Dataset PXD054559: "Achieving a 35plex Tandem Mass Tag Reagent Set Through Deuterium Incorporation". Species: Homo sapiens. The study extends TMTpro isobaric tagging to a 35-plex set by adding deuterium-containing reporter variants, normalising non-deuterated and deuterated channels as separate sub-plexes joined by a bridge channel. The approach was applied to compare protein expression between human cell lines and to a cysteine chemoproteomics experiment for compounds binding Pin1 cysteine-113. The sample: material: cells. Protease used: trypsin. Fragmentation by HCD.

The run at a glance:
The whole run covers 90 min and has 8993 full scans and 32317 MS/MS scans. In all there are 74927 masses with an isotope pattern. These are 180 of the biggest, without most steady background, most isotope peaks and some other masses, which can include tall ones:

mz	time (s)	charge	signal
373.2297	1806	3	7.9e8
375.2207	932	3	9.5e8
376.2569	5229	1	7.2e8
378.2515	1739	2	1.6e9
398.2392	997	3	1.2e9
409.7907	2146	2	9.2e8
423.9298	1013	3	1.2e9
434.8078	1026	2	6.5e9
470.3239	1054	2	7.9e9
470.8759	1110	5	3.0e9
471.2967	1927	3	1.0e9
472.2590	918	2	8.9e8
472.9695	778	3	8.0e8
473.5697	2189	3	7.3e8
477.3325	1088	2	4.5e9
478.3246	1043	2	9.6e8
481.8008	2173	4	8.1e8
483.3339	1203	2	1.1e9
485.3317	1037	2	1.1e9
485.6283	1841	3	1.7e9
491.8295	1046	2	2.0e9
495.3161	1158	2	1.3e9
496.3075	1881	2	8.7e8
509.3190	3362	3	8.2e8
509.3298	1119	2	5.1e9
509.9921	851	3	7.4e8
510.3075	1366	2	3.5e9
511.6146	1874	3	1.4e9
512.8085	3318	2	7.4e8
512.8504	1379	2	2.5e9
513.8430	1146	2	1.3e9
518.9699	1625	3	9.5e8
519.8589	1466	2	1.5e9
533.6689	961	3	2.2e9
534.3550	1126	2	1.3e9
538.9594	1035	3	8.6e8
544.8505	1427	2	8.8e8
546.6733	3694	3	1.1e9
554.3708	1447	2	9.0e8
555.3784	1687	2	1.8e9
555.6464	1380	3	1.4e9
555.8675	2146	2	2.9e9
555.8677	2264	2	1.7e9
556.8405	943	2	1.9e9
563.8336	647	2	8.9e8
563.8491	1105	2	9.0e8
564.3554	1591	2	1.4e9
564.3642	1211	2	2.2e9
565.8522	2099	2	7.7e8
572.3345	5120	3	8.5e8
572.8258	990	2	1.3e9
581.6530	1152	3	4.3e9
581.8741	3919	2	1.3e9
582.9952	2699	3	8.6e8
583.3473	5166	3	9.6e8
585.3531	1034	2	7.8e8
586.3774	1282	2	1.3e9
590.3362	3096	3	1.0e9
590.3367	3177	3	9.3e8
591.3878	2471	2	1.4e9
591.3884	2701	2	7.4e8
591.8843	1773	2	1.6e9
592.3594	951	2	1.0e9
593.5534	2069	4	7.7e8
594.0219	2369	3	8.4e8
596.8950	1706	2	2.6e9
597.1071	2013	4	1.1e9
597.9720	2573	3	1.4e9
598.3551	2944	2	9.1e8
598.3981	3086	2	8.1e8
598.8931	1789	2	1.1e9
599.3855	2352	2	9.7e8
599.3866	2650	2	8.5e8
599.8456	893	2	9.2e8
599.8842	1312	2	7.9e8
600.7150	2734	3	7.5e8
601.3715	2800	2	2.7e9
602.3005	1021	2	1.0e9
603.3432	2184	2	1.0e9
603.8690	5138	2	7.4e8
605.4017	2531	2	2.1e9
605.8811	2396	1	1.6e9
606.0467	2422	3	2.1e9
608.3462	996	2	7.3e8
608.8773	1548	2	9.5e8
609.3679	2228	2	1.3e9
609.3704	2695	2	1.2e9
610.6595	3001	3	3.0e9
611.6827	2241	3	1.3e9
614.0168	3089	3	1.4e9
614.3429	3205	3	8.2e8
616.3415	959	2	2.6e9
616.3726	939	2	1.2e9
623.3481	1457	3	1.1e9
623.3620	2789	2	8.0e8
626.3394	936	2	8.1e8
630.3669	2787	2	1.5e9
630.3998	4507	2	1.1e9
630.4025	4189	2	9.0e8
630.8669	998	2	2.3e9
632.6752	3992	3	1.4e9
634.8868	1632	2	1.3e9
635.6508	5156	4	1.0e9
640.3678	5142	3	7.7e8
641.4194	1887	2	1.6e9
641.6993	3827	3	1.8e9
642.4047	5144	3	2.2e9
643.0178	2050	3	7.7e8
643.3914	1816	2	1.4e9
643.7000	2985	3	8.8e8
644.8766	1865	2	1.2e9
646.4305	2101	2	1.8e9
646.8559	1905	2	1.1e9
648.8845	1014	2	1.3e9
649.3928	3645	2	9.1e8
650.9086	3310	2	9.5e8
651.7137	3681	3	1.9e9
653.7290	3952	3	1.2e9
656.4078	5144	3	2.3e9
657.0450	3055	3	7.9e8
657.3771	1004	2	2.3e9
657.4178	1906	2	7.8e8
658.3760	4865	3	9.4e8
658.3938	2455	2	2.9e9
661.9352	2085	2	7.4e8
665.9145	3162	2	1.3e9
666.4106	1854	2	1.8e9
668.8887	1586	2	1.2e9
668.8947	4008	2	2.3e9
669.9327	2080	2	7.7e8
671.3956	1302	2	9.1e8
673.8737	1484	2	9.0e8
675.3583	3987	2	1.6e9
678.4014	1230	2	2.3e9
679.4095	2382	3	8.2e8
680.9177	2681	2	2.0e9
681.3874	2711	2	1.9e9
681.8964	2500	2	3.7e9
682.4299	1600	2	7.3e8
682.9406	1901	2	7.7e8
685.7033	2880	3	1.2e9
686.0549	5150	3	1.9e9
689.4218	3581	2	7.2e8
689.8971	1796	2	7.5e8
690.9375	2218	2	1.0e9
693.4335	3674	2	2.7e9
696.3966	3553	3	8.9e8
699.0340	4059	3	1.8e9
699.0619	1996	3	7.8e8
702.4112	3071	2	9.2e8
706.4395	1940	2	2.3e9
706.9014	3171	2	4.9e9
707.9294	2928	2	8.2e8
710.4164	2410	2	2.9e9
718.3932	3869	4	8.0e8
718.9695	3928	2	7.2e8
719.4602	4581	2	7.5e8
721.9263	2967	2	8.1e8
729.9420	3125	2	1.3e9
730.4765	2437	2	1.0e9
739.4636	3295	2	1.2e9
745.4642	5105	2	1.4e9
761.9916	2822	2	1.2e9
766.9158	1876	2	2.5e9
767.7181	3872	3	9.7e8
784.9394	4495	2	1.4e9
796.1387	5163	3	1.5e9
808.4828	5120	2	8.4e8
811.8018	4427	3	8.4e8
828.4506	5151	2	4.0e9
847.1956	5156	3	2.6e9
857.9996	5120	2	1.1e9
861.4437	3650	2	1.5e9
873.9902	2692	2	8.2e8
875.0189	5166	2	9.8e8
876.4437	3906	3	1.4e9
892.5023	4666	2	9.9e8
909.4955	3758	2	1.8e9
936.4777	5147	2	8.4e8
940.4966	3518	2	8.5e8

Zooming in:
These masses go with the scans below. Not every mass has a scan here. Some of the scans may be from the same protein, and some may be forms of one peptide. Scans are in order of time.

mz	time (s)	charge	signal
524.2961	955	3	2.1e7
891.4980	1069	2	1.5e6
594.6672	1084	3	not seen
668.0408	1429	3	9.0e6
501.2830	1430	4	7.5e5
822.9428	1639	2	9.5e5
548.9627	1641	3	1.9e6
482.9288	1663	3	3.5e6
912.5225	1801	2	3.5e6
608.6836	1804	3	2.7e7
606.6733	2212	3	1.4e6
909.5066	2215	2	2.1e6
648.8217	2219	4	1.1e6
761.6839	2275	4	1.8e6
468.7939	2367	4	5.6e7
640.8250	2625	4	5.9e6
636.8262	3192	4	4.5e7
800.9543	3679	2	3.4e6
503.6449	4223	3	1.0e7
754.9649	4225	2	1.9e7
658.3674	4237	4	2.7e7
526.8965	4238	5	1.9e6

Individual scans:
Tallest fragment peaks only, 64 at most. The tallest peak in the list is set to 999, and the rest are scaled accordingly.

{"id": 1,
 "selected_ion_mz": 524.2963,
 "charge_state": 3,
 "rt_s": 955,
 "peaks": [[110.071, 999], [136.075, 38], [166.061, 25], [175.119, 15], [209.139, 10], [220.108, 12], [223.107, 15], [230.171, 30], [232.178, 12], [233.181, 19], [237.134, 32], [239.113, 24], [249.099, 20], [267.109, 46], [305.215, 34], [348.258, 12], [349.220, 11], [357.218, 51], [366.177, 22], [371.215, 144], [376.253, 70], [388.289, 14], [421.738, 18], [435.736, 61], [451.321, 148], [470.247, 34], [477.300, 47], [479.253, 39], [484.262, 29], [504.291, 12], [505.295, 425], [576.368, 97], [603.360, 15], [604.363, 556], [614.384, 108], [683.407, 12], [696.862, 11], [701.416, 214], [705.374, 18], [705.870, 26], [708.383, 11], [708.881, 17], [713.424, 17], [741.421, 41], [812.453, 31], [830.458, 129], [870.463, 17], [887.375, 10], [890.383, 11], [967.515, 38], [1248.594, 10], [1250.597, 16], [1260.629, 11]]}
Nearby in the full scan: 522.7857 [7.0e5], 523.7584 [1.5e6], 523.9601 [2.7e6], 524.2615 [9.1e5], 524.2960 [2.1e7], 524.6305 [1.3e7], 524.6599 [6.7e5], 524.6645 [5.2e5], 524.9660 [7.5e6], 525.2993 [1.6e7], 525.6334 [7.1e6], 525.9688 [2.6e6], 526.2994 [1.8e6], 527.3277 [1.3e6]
Shortlist:
- [TMTpro]-AEVHESYK[TMTpro], 0.99
Source protein: Peroxisomal acyl-coenzyme A oxidase 1 (ACOX1, Q15067)
Ions assigned: 451.321 is y1, 614.384 is y2, 701.416 is y3, 830.458 is y4, 967.515 is y5, 484.262 is y5(2+), 376.253 is b1, 505.295 is b2, 604.363 is b3, 741.421 is b4, 371.215 is b4(2+), 870.463 is b5, 435.736 is b5(2+), 479.253 is b6(2+), 683.407 is y3-H2O, 812.453 is y4-H2O, 470.247 is b6-H2O(2+), 348.258 is a1, 477.300 is a2, 576.368 is a3, 713.424 is a4, 209.139 is VH-CO internal, 237.134 is VH internal, 239.113 is HE-CO internal, 249.099 is HE-H2O internal, 267.109 is HE internal, 366.177 is EVH internal, 110.071 is immonium H, 136.075 is immonium Y, 305.215 is cleaved tag

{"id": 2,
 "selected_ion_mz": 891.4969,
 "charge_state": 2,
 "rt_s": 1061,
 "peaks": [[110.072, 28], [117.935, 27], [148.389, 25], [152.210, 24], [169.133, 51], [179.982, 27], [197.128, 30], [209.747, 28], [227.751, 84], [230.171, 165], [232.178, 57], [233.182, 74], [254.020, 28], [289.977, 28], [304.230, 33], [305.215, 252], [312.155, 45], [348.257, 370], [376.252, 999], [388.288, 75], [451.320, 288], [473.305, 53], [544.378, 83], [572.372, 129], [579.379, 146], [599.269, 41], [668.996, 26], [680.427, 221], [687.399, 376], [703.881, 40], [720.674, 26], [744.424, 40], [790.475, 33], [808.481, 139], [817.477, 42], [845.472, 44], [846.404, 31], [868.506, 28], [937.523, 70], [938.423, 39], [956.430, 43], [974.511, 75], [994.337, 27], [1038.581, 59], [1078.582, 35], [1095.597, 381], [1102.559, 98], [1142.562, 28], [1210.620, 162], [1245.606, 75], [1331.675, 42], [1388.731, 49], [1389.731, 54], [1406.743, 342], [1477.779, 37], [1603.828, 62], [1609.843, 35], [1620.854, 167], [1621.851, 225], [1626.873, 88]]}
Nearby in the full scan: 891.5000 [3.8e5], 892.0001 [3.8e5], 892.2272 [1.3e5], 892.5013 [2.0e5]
Shortlist:
- [TMTpro]-APVN[Deamidated]GTEQTQK[TMTpro], 0.99
Source protein: Tight junction protein 1 (TJP1, Q07157)
Ions assigned: 451.320 is y1, 579.379 is y2, 680.427 is y3, 808.481 is y4, 937.523 is y5, 1038.581 is y6, 1095.597 is y7, 1210.620 is y8, 1406.743 is y10, 703.881 is y10(2+), 376.252 is b1, 473.305 is b2, 572.372 is b3, 687.399 is b4, 744.424 is b5, 845.472 is b6, 974.511 is b7, 1102.559 is b8, 1331.675 is b10, 790.475 is y4-H2O, 1078.582 is y7-NH3, 1388.731 is y10-H2O, 1389.731 is y10-NH3, 348.257 is a1, 544.378 is a3, 817.477 is a6, 169.133 is PV-CO internal, 197.128 is PV internal, 312.155 is PVN[Deamidated] internal, 599.269 is PVN[Deamidated]GTE internal, 305.215 is cleaved tag

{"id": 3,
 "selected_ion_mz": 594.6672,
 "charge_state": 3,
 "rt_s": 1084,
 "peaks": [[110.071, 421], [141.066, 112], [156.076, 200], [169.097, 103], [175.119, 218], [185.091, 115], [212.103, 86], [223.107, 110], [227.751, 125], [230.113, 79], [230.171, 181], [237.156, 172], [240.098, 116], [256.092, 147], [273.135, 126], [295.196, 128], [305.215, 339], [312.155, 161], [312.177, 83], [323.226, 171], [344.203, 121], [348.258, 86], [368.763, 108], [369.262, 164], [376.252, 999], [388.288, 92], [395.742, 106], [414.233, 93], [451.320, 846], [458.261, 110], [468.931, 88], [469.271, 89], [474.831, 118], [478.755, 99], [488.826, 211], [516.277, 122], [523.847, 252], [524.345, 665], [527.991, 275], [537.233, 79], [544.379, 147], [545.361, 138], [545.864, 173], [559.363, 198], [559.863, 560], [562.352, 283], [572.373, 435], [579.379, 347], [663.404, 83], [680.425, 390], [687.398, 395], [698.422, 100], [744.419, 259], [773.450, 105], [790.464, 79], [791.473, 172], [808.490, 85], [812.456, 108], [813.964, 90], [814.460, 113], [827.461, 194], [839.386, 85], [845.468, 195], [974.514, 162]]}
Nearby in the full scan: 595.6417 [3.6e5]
The same neutral mass as scan 2, in a different charge state and at about the same time. The peaks in common include scan 2's b4, b5, b6, b7, y1, y2, y3 and y4.
Shortlist:
- [TMTpro]-APVN[Deamidated]GTEQTQK[TMTpro], 0.99
Source protein: Tight junction protein 1 (TJP1, Q07157)
Ions assigned: 451.320 is y1, 579.379 is y2, 680.425 is y3, 808.490 is y4, 469.271 is y5(2+), 376.252 is b1, 572.373 is b3, 687.398 is b4, 744.419 is b5, 845.468 is b6, 974.514 is b7, 562.352 is y2-NH3, 663.404 is y3-NH3, 790.464 is y4-H2O, 395.742 is y4-H2O(2+), 827.461 is b6-H2O, 348.258 is a1, 544.379 is a3, 212.103 is QT-H2O internal, 230.113 is QT internal, 312.155 is PVN[Deamidated] internal, 305.215 is cleaved tag

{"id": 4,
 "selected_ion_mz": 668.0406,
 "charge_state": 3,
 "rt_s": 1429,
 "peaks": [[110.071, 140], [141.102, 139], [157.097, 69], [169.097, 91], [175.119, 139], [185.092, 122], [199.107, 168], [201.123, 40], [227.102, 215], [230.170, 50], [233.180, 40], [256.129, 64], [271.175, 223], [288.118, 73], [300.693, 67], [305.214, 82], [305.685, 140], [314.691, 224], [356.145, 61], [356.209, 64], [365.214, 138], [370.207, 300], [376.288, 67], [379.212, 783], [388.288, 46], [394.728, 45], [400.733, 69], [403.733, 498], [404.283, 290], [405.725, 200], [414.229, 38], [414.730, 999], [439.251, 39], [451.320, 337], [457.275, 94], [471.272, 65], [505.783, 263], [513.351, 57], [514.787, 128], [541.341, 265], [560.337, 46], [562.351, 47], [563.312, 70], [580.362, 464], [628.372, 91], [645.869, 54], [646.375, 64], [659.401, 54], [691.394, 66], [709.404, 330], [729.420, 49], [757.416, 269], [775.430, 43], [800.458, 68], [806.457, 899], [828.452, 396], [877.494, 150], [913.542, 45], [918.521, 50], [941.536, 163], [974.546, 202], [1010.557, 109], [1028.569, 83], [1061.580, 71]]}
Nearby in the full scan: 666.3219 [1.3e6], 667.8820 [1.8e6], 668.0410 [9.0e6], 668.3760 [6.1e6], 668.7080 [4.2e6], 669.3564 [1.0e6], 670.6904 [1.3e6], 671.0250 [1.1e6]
Shortlist:
- [TMTpro]-VHSEAISPAPEEK[TMTpro], 0.99
Source protein: Uncharacterized protein KIAA1671 (KIAA1671, Q9BY89)
Ions assigned: 451.320 is y1, 580.362 is y2, 709.404 is y3, 806.457 is y4, 403.733 is y4(2+), 877.494 is y5, 439.251 is y5(2+), 974.546 is y6, 1061.580 is y7, 404.283 is b1, 541.341 is b2, 271.175 is b2(2+), 628.372 is b3, 314.691 is b3(2+), 757.416 is b4, 379.212 is b4(2+), 828.452 is b5, 414.730 is b5(2+), 941.536 is b6, 471.272 is b6(2+), 1028.569 is b7, 514.787 is b7(2+), 563.312 is b8(2+), 562.351 is y2-H2O, 691.394 is y3-H2O, 394.728 is y4-H2O(2+), 305.685 is b3-H2O(2+), 370.207 is b4-H2O(2+), 405.725 is b5-H2O(2+), 1010.557 is b7-H2O, 505.783 is b7-H2O(2+), 376.288 is a1, 513.351 is a2, 729.420 is a4, 800.458 is a5, 913.542 is a6, 141.102 is PA-CO internal, 157.097 is SP-CO internal, 169.097 is PA internal, 185.092 is SP internal, 199.107 is PE-CO internal, 201.123 is IS internal, 227.102 is PE internal, 256.129 is SPA internal, 288.118 is SEA internal, 356.145 is PEE internal, 110.071 is immonium H, 305.214 is cleaved tag

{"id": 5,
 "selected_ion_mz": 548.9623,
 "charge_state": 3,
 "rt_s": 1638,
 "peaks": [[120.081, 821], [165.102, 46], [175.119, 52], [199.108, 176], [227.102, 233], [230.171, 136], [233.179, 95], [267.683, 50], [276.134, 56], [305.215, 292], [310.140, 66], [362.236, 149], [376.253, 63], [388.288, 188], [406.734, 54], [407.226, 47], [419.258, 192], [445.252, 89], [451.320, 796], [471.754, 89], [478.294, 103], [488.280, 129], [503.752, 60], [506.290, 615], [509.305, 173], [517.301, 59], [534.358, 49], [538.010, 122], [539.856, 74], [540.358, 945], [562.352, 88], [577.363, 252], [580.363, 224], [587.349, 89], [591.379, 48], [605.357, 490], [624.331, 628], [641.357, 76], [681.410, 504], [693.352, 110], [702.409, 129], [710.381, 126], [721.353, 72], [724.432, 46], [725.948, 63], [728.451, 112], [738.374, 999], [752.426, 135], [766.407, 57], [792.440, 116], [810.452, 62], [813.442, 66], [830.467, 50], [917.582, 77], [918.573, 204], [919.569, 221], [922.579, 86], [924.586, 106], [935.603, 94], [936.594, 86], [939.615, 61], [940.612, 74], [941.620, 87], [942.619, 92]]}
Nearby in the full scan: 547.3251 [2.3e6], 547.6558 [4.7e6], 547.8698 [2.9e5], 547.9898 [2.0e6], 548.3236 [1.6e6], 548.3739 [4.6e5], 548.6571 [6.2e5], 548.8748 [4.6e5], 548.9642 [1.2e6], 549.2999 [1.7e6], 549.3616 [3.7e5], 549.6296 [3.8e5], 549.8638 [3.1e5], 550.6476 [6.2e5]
Shortlist:
- [TMTpro]-GFDNPETEK[TMTpro], 0.99
Source protein: Uncharacterized protein KIAA1671 (KIAA1671, Q9BY89)
Ions assigned: 451.320 is y1, 580.363 is y2, 681.410 is y3, 810.452 is y4, 362.236 is b1, 509.305 is b2, 624.331 is b3, 738.374 is b4, 562.352 is y2-H2O, 792.440 is y4-H2O, 445.252 is y5-H2O(2+), 721.353 is b4-NH3, 710.381 is a4, 199.108 is PE-CO internal, 227.102 is PE internal, 120.081 is immonium F, 305.215 is cleaved tag

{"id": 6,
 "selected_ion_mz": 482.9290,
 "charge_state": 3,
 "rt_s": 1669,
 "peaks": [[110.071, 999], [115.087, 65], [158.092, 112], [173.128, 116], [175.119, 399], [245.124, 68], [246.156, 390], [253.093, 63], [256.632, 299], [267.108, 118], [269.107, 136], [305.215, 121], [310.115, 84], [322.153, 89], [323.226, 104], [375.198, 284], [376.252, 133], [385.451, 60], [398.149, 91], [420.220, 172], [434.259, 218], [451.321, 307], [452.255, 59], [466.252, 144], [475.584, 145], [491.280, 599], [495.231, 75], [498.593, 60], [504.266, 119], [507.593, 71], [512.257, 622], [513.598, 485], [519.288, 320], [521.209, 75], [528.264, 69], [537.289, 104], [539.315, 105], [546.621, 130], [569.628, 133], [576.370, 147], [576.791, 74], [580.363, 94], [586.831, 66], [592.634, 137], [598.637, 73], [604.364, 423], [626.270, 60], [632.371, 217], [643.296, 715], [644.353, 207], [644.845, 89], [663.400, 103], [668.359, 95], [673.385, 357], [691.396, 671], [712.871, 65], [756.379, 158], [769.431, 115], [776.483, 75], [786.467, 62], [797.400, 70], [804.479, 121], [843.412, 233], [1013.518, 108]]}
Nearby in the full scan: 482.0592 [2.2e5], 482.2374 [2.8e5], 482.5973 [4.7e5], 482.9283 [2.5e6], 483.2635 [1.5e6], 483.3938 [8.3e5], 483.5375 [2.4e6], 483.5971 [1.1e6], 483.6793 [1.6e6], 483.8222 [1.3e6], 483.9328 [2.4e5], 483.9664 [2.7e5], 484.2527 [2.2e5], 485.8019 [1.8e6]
Shortlist:
- [TMTpro]-EGLSIMHEAR, 0.99
Source protein: Uncharacterized protein KIAA1671 (KIAA1671, Q9BY89)
Ions assigned: 175.119 is y1, 246.156 is y2, 375.198 is y3, 512.257 is y4, 256.632 is y4(2+), 643.296 is y5, 322.153 is y5(2+), 756.379 is y6, 843.412 is y7, 1013.518 is y9, 434.259 is b1, 491.280 is b2, 604.364 is b3, 691.396 is b4, 804.479 is b5, 158.092 is y1-NH3, 495.231 is y4-NH3, 626.270 is y5-NH3, 673.385 is b4-H2O, 786.467 is b5-H2O, 576.370 is a3, 663.400 is a4, 776.483 is a5, 267.108 is HE internal, 269.107 is MH internal, 398.149 is MHE internal, 110.071 is immonium H, 305.215 is cleaved tag

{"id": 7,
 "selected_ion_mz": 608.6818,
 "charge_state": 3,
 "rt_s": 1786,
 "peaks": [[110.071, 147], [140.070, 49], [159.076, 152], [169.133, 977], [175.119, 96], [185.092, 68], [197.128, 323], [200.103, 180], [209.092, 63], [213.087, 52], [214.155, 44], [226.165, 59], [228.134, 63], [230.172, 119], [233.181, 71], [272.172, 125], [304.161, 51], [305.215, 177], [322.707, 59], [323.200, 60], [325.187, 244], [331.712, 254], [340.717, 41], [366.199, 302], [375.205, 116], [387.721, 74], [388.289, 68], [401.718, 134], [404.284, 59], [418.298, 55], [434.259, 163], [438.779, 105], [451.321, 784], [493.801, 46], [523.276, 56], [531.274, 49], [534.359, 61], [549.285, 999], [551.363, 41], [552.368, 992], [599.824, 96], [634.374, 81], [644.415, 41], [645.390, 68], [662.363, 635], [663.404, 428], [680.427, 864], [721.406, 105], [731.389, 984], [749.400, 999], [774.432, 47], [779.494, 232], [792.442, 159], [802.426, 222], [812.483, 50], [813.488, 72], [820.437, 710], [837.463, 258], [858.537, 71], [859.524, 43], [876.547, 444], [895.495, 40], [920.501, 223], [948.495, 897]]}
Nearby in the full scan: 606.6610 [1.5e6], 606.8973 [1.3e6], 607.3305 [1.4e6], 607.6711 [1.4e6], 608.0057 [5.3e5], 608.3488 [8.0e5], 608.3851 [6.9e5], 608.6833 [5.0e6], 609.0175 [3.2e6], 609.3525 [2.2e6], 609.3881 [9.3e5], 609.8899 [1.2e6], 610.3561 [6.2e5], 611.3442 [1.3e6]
Shortlist:
- [TMTpro]-EDLSAQPVQTK[TMTpro], 0.99
Source protein: Tight junction protein 1 (TJP1, Q07157)
Ions assigned: 451.321 is y1, 226.165 is y1(2+), 552.368 is y2, 680.427 is y3, 340.717 is y3(2+), 779.494 is y4, 876.547 is y5, 438.779 is y5(2+), 434.259 is b1, 549.285 is b2, 662.363 is b3, 749.400 is b4, 820.437 is b5, 948.495 is b6, 534.359 is y2-H2O, 663.404 is y3-NH3, 331.712 is y3-H2O(2+), 858.537 is y5-H2O, 859.524 is y5-NH3, 493.801 is y6-H2O(2+), 531.274 is b2-H2O, 731.389 is b4-H2O, 802.426 is b5-H2O, 634.374 is a3, 721.406 is a4, 792.442 is a5, 920.501 is a6, 159.076 is SA internal, 169.133 is PV-CO internal, 197.128 is PV internal, 200.103 is AQ internal, 228.134 is VQ internal, 325.187 is QPV internal, 305.215 is cleaved tag

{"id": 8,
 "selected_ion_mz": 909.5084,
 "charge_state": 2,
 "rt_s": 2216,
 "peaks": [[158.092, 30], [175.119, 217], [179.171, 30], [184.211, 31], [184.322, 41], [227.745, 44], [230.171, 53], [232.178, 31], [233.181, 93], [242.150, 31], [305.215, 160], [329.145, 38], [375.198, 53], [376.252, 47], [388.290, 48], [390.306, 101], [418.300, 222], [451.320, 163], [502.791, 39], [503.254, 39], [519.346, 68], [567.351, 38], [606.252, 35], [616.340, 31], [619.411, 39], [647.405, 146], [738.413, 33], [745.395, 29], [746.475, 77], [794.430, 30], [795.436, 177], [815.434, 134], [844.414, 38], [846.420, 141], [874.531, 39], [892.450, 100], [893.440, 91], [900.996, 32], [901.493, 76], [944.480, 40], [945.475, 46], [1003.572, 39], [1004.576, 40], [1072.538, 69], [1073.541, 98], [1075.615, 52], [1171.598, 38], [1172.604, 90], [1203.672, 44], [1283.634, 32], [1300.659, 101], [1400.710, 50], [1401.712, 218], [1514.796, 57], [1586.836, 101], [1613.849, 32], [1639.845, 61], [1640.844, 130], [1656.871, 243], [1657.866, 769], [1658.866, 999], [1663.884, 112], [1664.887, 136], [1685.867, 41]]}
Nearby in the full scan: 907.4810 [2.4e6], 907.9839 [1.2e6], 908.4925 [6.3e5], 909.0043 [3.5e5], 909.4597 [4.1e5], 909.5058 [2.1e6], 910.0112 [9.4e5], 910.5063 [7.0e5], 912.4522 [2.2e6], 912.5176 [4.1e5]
Shortlist:
- [TMTpro]-LTQVQEAQLQAER, 0.99
Source protein: Serine/threonine-protein kinase MRCK gamma (CDC42BPG, Q6DT37)
Ions assigned: 175.119 is y1, 375.198 is y3, 503.254 is y4, 616.340 is y5, 815.434 is y7, 944.480 is y8, 1072.538 is y9, 1171.598 is y10, 1400.710 is y12, 418.300 is b1, 519.346 is b2, 647.405 is b3, 746.475 is b4, 874.531 is b5, 1003.572 is b6, 158.092 is y1-NH3, 390.306 is a1, 619.411 is a3, 900.996 is precursor-NH3(2+), 329.145 is QEA internal, 305.215 is cleaved tag, 945.475 is y8 M+1, 1004.576 is b6 M+1

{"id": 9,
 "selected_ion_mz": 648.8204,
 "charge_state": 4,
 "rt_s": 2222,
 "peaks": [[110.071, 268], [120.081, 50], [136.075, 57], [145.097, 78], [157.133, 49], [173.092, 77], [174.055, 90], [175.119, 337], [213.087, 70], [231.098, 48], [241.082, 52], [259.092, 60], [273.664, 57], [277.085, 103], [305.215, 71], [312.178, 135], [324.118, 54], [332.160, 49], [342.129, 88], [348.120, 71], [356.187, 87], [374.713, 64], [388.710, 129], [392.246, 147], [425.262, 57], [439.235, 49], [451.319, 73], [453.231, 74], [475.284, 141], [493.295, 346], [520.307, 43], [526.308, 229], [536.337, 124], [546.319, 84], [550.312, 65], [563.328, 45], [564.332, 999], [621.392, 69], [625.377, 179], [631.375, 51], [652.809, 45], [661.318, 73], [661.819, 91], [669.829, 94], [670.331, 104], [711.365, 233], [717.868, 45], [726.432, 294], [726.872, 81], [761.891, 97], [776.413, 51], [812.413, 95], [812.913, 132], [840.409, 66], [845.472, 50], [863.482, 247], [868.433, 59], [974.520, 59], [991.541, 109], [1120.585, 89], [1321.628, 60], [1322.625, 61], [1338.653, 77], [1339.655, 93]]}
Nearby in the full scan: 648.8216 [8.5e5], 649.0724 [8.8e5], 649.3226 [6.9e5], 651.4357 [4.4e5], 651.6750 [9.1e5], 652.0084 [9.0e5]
Shortlist:
- [TMTpro]-STAM[Oxidation]EETAIW[Dioxidation]EQHTVTLHR, 0.90
Source protein: Tight junction protein 1 (TJP1, Q07157)
Ions assigned: 175.119 is y1, 312.178 is y2, 425.262 is y3, 526.308 is y4, 625.377 is y5, 726.432 is y6, 863.482 is y7, 991.541 is y8, 1120.585 is y9, 1338.653 is y10, 669.829 is y10(2+), 761.891 is y12(2+), 812.413 is y13(2+), 392.246 is b1, 493.295 is b2, 564.332 is b3, 711.365 is b4, 840.409 is b5, 845.472 is y7-H2O, 974.520 is y8-NH3, 1321.628 is y10-NH3, 661.318 is y10-NH3(2+), 475.284 is b2-H2O, 546.319 is b3-H2O, 776.413 is b5-CH4SO, 536.337 is a3, 145.097 is TA-CO internal, 173.092 is TA internal, 213.087 is ET-H2O internal, 231.098 is ET internal, 241.082 is EE-H2O internal, 259.092 is EE internal, 277.085 is M[Oxidation]E internal, 332.160 is IW[Dioxidation] internal, 348.120 is W[Dioxidation]E internal, 110.071 is immonium H, 305.215 is cleaved tag, 661.819 is y10-NH3(2+) M+1, 670.331 is y10(2+) M+1, 812.913 is y13(2+) M+1, 1322.625 is y10-NH3 M+1, 1339.655 is y10 M+1

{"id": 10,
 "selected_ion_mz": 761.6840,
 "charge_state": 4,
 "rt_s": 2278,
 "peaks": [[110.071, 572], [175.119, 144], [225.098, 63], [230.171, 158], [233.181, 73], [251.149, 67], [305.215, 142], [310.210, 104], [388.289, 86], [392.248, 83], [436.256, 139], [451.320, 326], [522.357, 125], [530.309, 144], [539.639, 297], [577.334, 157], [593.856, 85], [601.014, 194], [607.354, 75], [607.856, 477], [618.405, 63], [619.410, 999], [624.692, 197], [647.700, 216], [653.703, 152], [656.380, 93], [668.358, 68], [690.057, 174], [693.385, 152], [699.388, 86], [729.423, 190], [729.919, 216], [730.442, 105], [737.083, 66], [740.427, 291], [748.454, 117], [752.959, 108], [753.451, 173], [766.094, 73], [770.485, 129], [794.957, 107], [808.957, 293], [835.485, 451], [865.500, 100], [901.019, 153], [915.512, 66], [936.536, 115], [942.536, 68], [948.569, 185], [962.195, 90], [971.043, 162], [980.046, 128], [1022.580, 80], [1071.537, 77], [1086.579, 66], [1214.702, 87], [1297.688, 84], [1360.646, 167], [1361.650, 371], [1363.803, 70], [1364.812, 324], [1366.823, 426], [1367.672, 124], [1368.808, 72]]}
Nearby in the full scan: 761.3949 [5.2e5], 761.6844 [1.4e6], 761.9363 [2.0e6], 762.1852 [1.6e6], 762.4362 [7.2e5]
Shortlist:
- [TMTpro]-SFENK[TMTpro]PPAHIAASHLSEPAK[TMTpro], 0.99
Source protein: Tight junction protein 1 (TJP1, Q07157)
Ions assigned: 451.320 is y1, 522.357 is y2, 619.410 is y3, 310.210 is y3(2+), 748.454 is y4, 835.485 is y5, 948.569 is y6, 915.512 is y15(2+), 392.248 is b1, 668.358 is b3, 1214.702 is b5, 607.856 is b5(2+), 656.380 is b6(2+), 740.427 is b8(2+), 808.957 is b9(2+), 539.639 is b9(3+), 865.500 is b10(2+), 577.334 is b10(3+), 901.019 is b11(2+), 601.014 is b11(3+), 936.536 is b12(2+), 624.692 is b12(3+), 980.046 is b13(2+), 653.703 is b13(3+), 699.388 is b14(3+), 737.083 is b15(3+), 766.094 is b16(3+), 730.442 is y4-H2O, 971.043 is b13-H2O(2+), 225.098 is SH internal, 251.149 is HI internal, 110.071 is immonium H, 305.215 is cleaved tag

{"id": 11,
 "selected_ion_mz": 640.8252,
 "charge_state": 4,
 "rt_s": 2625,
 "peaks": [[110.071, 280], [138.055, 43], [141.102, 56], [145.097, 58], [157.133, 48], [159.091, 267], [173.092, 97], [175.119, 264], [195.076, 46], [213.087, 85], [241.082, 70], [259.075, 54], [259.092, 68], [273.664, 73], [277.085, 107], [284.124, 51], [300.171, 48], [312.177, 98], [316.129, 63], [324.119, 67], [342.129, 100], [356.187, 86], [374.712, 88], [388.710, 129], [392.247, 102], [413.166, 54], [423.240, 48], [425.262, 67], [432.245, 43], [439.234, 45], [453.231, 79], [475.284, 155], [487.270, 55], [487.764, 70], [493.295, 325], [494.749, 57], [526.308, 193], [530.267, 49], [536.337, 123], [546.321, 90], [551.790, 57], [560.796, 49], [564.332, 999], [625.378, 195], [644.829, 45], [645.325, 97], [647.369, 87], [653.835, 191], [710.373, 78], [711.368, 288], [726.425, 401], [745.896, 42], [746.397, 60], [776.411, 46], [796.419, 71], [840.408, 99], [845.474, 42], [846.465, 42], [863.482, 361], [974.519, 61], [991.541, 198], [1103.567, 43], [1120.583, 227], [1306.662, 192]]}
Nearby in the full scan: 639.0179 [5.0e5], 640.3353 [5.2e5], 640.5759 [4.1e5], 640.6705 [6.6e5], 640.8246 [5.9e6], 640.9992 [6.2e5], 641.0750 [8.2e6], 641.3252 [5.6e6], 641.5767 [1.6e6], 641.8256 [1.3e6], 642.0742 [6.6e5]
Compared with scan 9, the neutral mass is about 31.98 Da lighter. Recurring here: that scan's y2, y3, y4, y5, y6, y7, y8 and y9. Moved by the same mass, divided by the ion's charge: scan 9's y10 to 1306.662, y10(2+) to 653.835, y12(2+) to 745.896, y13(2+) to 796.419.
Shortlist:
- [TMTpro]-STAM[Oxidation]EETAIWEQHTVTLHR, 0.99
Source protein: Tight junction protein 1 (TJP1, Q07157)
Ions assigned: 175.119 is y1, 312.177 is y2, 425.262 is y3, 526.308 is y4, 625.378 is y5, 726.425 is y6, 863.482 is y7, 432.245 is y7(2+), 991.541 is y8, 1120.583 is y9, 560.796 is y9(2+), 1306.662 is y10, 653.835 is y10(2+), 710.373 is y11(2+), 745.896 is y12(2+), 796.419 is y13(2+), 392.247 is b1, 493.295 is b2, 564.332 is b3, 711.368 is b4, 840.408 is b5, 845.474 is y7-H2O, 423.240 is y7-H2O(2+), 974.519 is y8-NH3, 487.270 is y8-H2O(2+), 487.764 is y8-NH3(2+), 1103.567 is y9-NH3, 551.790 is y9-H2O(2+), 644.829 is y10-H2O(2+), 645.325 is y10-NH3(2+), 475.284 is b2-H2O, 546.321 is b3-H2O, 647.369 is b4-CH4SO, 776.411 is b5-CH4SO, 536.337 is a3, 145.097 is TA-CO internal, 173.092 is TA internal, 241.082 is EE-H2O internal, 259.075 is M[Oxidation]E-H2O internal, 259.092 is EE internal, 277.085 is M[Oxidation]E internal, 300.171 is IW internal, 316.129 is WE internal, 110.071 is immonium H, 159.091 is immonium W, 746.397 is y12(2+) M+1

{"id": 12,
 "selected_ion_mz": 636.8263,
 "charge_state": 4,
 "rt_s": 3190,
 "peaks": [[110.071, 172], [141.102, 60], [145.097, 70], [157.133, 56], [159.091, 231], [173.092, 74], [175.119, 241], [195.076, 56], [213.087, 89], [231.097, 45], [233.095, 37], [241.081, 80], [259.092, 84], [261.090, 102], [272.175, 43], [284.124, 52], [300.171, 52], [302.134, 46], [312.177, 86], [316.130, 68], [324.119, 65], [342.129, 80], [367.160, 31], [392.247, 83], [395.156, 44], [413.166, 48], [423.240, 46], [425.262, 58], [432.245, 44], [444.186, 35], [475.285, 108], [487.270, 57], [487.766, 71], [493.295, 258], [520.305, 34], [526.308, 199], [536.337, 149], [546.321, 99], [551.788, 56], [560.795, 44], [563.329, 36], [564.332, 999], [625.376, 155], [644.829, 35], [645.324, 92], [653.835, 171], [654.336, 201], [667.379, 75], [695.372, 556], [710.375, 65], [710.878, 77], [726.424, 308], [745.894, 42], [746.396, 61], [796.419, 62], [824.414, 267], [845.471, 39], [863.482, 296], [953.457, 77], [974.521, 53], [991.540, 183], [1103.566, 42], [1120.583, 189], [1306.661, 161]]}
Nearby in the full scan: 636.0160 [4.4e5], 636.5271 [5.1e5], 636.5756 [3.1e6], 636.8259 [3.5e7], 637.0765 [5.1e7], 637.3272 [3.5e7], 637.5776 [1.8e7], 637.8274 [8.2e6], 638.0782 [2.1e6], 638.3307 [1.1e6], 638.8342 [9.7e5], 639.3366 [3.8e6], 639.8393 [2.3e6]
Against scan 11, this peptide measures about 16.00 Da lighter. The peaks in common include scan 11's y8, y9, y9(2+), y10, y10(2+), y11(2+), y12(2+) and y13(2+). Shifted by that mass: scan 11's b4 to 695.372, b5 to 824.414.
Shortlist:
- [TMTpro]-STAMEETAIWEQHTVTLHR, 0.99
Source protein: Tight junction protein 1 (TJP1, Q07157)
Ions assigned: 175.119 is y1, 312.177 is y2, 425.262 is y3, 526.308 is y4, 625.376 is y5, 726.424 is y6, 863.482 is y7, 432.245 is y7(2+), 991.540 is y8, 1120.583 is y9, 560.795 is y9(2+), 1306.661 is y10, 653.835 is y10(2+), 710.375 is y11(2+), 745.894 is y12(2+), 796.419 is y13(2+), 392.247 is b1, 493.295 is b2, 564.332 is b3, 695.372 is b4, 824.414 is b5, 953.457 is b6, 845.471 is y7-H2O, 423.240 is y7-H2O(2+), 974.521 is y8-NH3, 487.270 is y8-H2O(2+), 487.766 is y8-NH3(2+), 1103.566 is y9-NH3, 551.788 is y9-H2O(2+), 644.829 is y10-H2O(2+), 645.324 is y10-NH3(2+), 475.285 is b2-H2O, 546.321 is b3-H2O, 536.337 is a3, 667.379 is a4, 145.097 is TA-CO internal, 173.092 is TA internal, 213.087 is ET-H2O internal, 231.097 is ET internal, 233.095 is ME-CO internal, 241.081 is EE-H2O internal, 259.092 is EE internal, 261.090 is ME internal, 272.175 is IW-CO internal, 284.124 is ETA-H2O internal, 300.171 is IW internal, 302.134 is ETA internal, 316.130 is WE internal, 444.186 is WEQ internal, 110.071 is immonium H, 159.091 is immonium W, 654.336 is y10(2+) M+1, 710.878 is y11(2+) M+1, 746.396 is y12(2+) M+1

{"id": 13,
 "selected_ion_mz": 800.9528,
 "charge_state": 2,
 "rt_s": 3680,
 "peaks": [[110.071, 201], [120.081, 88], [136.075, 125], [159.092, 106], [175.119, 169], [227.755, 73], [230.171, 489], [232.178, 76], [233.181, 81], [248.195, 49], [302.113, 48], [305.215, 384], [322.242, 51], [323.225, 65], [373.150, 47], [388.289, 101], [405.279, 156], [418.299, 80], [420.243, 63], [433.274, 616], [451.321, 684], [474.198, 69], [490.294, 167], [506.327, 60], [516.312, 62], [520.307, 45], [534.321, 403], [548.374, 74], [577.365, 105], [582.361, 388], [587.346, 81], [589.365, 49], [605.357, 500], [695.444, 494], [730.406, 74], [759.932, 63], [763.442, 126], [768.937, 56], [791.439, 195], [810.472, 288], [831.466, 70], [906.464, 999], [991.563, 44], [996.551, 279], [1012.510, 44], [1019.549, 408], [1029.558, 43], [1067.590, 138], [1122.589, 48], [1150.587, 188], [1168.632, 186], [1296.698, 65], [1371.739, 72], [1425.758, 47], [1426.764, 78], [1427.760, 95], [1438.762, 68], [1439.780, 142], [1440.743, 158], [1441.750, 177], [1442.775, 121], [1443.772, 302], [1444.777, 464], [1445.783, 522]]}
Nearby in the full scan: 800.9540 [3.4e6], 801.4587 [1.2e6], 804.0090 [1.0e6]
Shortlist:
- [TMTpro]-QTAWDLMK[TMTpro], 0.99
Source protein: Centrosomal protein of 290 kDa (CEP290, O15078)
Ions assigned: 451.321 is y1, 582.361 is y2, 695.444 is y3, 810.472 is y4, 996.551 is y5, 1067.590 is y6, 1168.632 is y7, 433.274 is b1, 534.321 is b2, 605.357 is b3, 791.439 is b4, 906.464 is b5, 1019.549 is b6, 1150.587 is b7, 516.312 is b2-H2O, 587.346 is b3-H2O, 405.279 is a1, 506.327 is a2, 577.365 is a3, 763.442 is a4, 1122.589 is a7, 302.113 is WD internal, 373.150 is AWD internal, 474.198 is TAWD internal, 159.092 is immonium W, 305.215 is cleaved tag

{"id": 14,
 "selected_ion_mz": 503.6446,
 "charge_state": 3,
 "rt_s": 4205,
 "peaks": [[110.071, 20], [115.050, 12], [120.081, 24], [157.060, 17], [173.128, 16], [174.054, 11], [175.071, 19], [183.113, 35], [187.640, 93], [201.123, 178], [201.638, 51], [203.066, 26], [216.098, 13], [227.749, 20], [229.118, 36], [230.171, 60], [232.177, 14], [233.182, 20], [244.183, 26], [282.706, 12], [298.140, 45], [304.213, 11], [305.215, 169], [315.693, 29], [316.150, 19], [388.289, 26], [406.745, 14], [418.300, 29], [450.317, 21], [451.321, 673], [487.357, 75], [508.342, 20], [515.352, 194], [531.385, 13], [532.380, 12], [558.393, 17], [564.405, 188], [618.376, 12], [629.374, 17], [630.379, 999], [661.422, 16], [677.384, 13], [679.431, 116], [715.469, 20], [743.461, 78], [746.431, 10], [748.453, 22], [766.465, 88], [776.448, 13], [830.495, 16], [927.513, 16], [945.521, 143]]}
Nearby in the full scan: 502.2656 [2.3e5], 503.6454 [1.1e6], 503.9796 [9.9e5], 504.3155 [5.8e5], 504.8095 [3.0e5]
Shortlist:
- [TMTpro]-PIDLSDLK[TMTpro], 0.99
Source protein: Mapk-regulated corepressor-interacting protein 1 (MCRIP1, C9JLW8)
Ions assigned: 451.321 is y1, 564.405 is y2, 282.706 is y2(2+), 679.431 is y3, 766.465 is y4, 515.352 is b2, 630.379 is b3, 743.461 is b4, 830.495 is b5, 945.521 is b6, 661.422 is y3-H2O, 748.453 is y4-H2O, 927.513 is b6-H2O, 487.357 is a2, 715.469 is a4, 173.128 is LS-CO internal, 175.071 is SD-CO internal, 183.113 is LS-H2O internal, 201.123 is LS internal, 203.066 is SD internal, 229.118 is ID internal, 298.140 is DLS-H2O internal, 316.150 is DLS internal, 305.215 is cleaved tag

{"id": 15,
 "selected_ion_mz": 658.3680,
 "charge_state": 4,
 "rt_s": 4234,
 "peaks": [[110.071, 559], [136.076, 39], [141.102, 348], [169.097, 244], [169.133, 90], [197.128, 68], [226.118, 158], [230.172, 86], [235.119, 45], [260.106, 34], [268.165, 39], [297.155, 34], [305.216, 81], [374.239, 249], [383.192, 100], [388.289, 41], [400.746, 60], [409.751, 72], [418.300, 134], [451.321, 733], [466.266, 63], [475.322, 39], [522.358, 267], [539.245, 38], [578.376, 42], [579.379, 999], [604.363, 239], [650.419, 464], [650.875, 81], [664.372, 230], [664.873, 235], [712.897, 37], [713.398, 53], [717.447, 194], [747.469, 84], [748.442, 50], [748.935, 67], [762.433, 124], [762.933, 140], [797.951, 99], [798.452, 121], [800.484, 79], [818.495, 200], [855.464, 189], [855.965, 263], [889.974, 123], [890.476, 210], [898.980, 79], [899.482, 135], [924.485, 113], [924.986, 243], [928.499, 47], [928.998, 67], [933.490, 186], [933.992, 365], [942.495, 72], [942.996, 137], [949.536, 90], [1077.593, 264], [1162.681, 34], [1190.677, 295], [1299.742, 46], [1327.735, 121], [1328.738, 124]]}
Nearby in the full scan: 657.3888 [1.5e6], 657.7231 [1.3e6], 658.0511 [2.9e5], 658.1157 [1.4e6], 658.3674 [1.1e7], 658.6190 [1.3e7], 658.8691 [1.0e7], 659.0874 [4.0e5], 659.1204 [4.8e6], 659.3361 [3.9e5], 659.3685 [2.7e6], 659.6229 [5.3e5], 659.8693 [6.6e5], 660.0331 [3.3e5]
Shortlist:
- [TMTpro]-LGELTMQLHPVADSSPAGAK[TMTpro], 0.99
Source protein: BPTF-associated chromatin complex component 1 (BACC1, Q8IXM2)
Ions assigned: 451.321 is y1, 522.358 is y2, 579.379 is y3, 650.419 is y4, 747.469 is y5, 374.239 is y5(2+), 418.300 is b1, 475.322 is b2, 604.363 is b3, 717.447 is b4, 818.495 is b5, 949.536 is b6, 1077.593 is b7, 1190.677 is b8, 1327.735 is b9, 664.372 is b9(2+), 712.897 is b10(2+), 762.433 is b11(2+), 797.951 is b12(2+), 855.464 is b13(2+), 898.980 is b14(2+), 942.495 is b15(2+), 800.484 is b5-H2O, 889.974 is b14-H2O(2+), 890.476 is b14-NH3(2+), 933.490 is b15-H2O(2+), 933.992 is b15-NH3(2+), 1162.681 is a8, 1299.742 is a9, 141.102 is PA-CO internal, 169.097 is PA internal, 169.133 is PV-CO internal, 197.128 is PV internal, 226.118 is PAG internal, 235.119 is HP internal, 260.106 is MQ internal, 268.165 is PVA internal, 297.155 is PAGA internal, 383.192 is PVAD internal, 110.071 is immonium H, 305.216 is cleaved tag, 664.873 is b9(2+) M+1, 713.398 is b10(2+) M+1, 762.933 is b11(2+) M+1, 798.452 is b12(2+) M+1, 855.965 is b13(2+) M+1, 899.482 is b14(2+) M+1, 942.996 is b15(2+) M+1, 1328.738 is b9 M+1

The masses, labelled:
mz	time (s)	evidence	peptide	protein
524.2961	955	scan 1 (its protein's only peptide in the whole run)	[TMTpro]-AEVHESYK[TMTpro]	ACOX1 (rests on one peptide)
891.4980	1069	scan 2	[TMTpro]-APVN[Deamidated]GTEQTQK[TMTpro]	TJP1
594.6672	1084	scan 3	[TMTpro]-APVN[Deamidated]GTEQTQK[TMTpro]	TJP1
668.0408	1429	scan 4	[TMTpro]-VHSEAISPAPEEK[TMTpro]	KIAA1671
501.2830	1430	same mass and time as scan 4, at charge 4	[TMTpro]-VHSEAISPAPEEK[TMTpro]	KIAA1671
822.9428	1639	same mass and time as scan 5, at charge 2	[TMTpro]-GFDNPETEK[TMTpro]	KIAA1671
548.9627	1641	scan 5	[TMTpro]-GFDNPETEK[TMTpro]	KIAA1671
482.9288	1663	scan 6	[TMTpro]-EGLSIMHEAR	KIAA1671
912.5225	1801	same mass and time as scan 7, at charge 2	[TMTpro]-EDLSAQPVQTK[TMTpro]	TJP1
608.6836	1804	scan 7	[TMTpro]-EDLSAQPVQTK[TMTpro]	TJP1
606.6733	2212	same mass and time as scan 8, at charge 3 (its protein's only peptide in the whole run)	[TMTpro]-LTQVQEAQLQAER	CDC42BPG (rests on one peptide)
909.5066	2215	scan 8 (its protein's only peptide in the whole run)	[TMTpro]-LTQVQEAQLQAER	CDC42BPG (rests on one peptide)
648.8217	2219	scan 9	[TMTpro]-STAM[Oxidation]EETAIW[Dioxidation]EQHTVTLHR	TJP1
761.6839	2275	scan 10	[TMTpro]-SFENK[TMTpro]PPAHIAASHLSEPAK[TMTpro]	TJP1
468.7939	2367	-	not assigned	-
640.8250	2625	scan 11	[TMTpro]-STAM[Oxidation]EETAIWEQHTVTLHR	TJP1
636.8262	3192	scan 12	[TMTpro]-STAMEETAIWEQHTVTLHR	TJP1
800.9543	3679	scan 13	[TMTpro]-QTAWDLMK[TMTpro]	CEP290
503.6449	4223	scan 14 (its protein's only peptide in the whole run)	[TMTpro]-PIDLSDLK[TMTpro]	MCRIP1 (rests on one peptide)
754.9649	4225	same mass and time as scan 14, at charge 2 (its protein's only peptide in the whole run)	[TMTpro]-PIDLSDLK[TMTpro]	MCRIP1 (rests on one peptide)
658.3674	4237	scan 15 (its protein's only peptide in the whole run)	[TMTpro]-LGELTMQLHPVADSSPAGAK[TMTpro]	BACC1 (rests on one peptide)
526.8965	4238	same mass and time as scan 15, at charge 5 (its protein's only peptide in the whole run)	[TMTpro]-LGELTMQLHPVADSSPAGAK[TMTpro]	BACC1 (rests on one peptide)

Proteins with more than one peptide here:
- Scans 2, 3, 7, 9, 10, 11 and 12: 4 peptides of Tight junction protein 1 (TJP1, Q07157). These scans cover residues 10-28, 619-629, 1366-1385 and 1508-1518 of its 1748 residues.
- Scans 4, 5 and 6: 3 peptides of Uncharacterized protein KIAA1671 (KIAA1671, Q9BY89). These scans cover residues 675-683, 743-755 and 1420-1429 of its 1806 residues.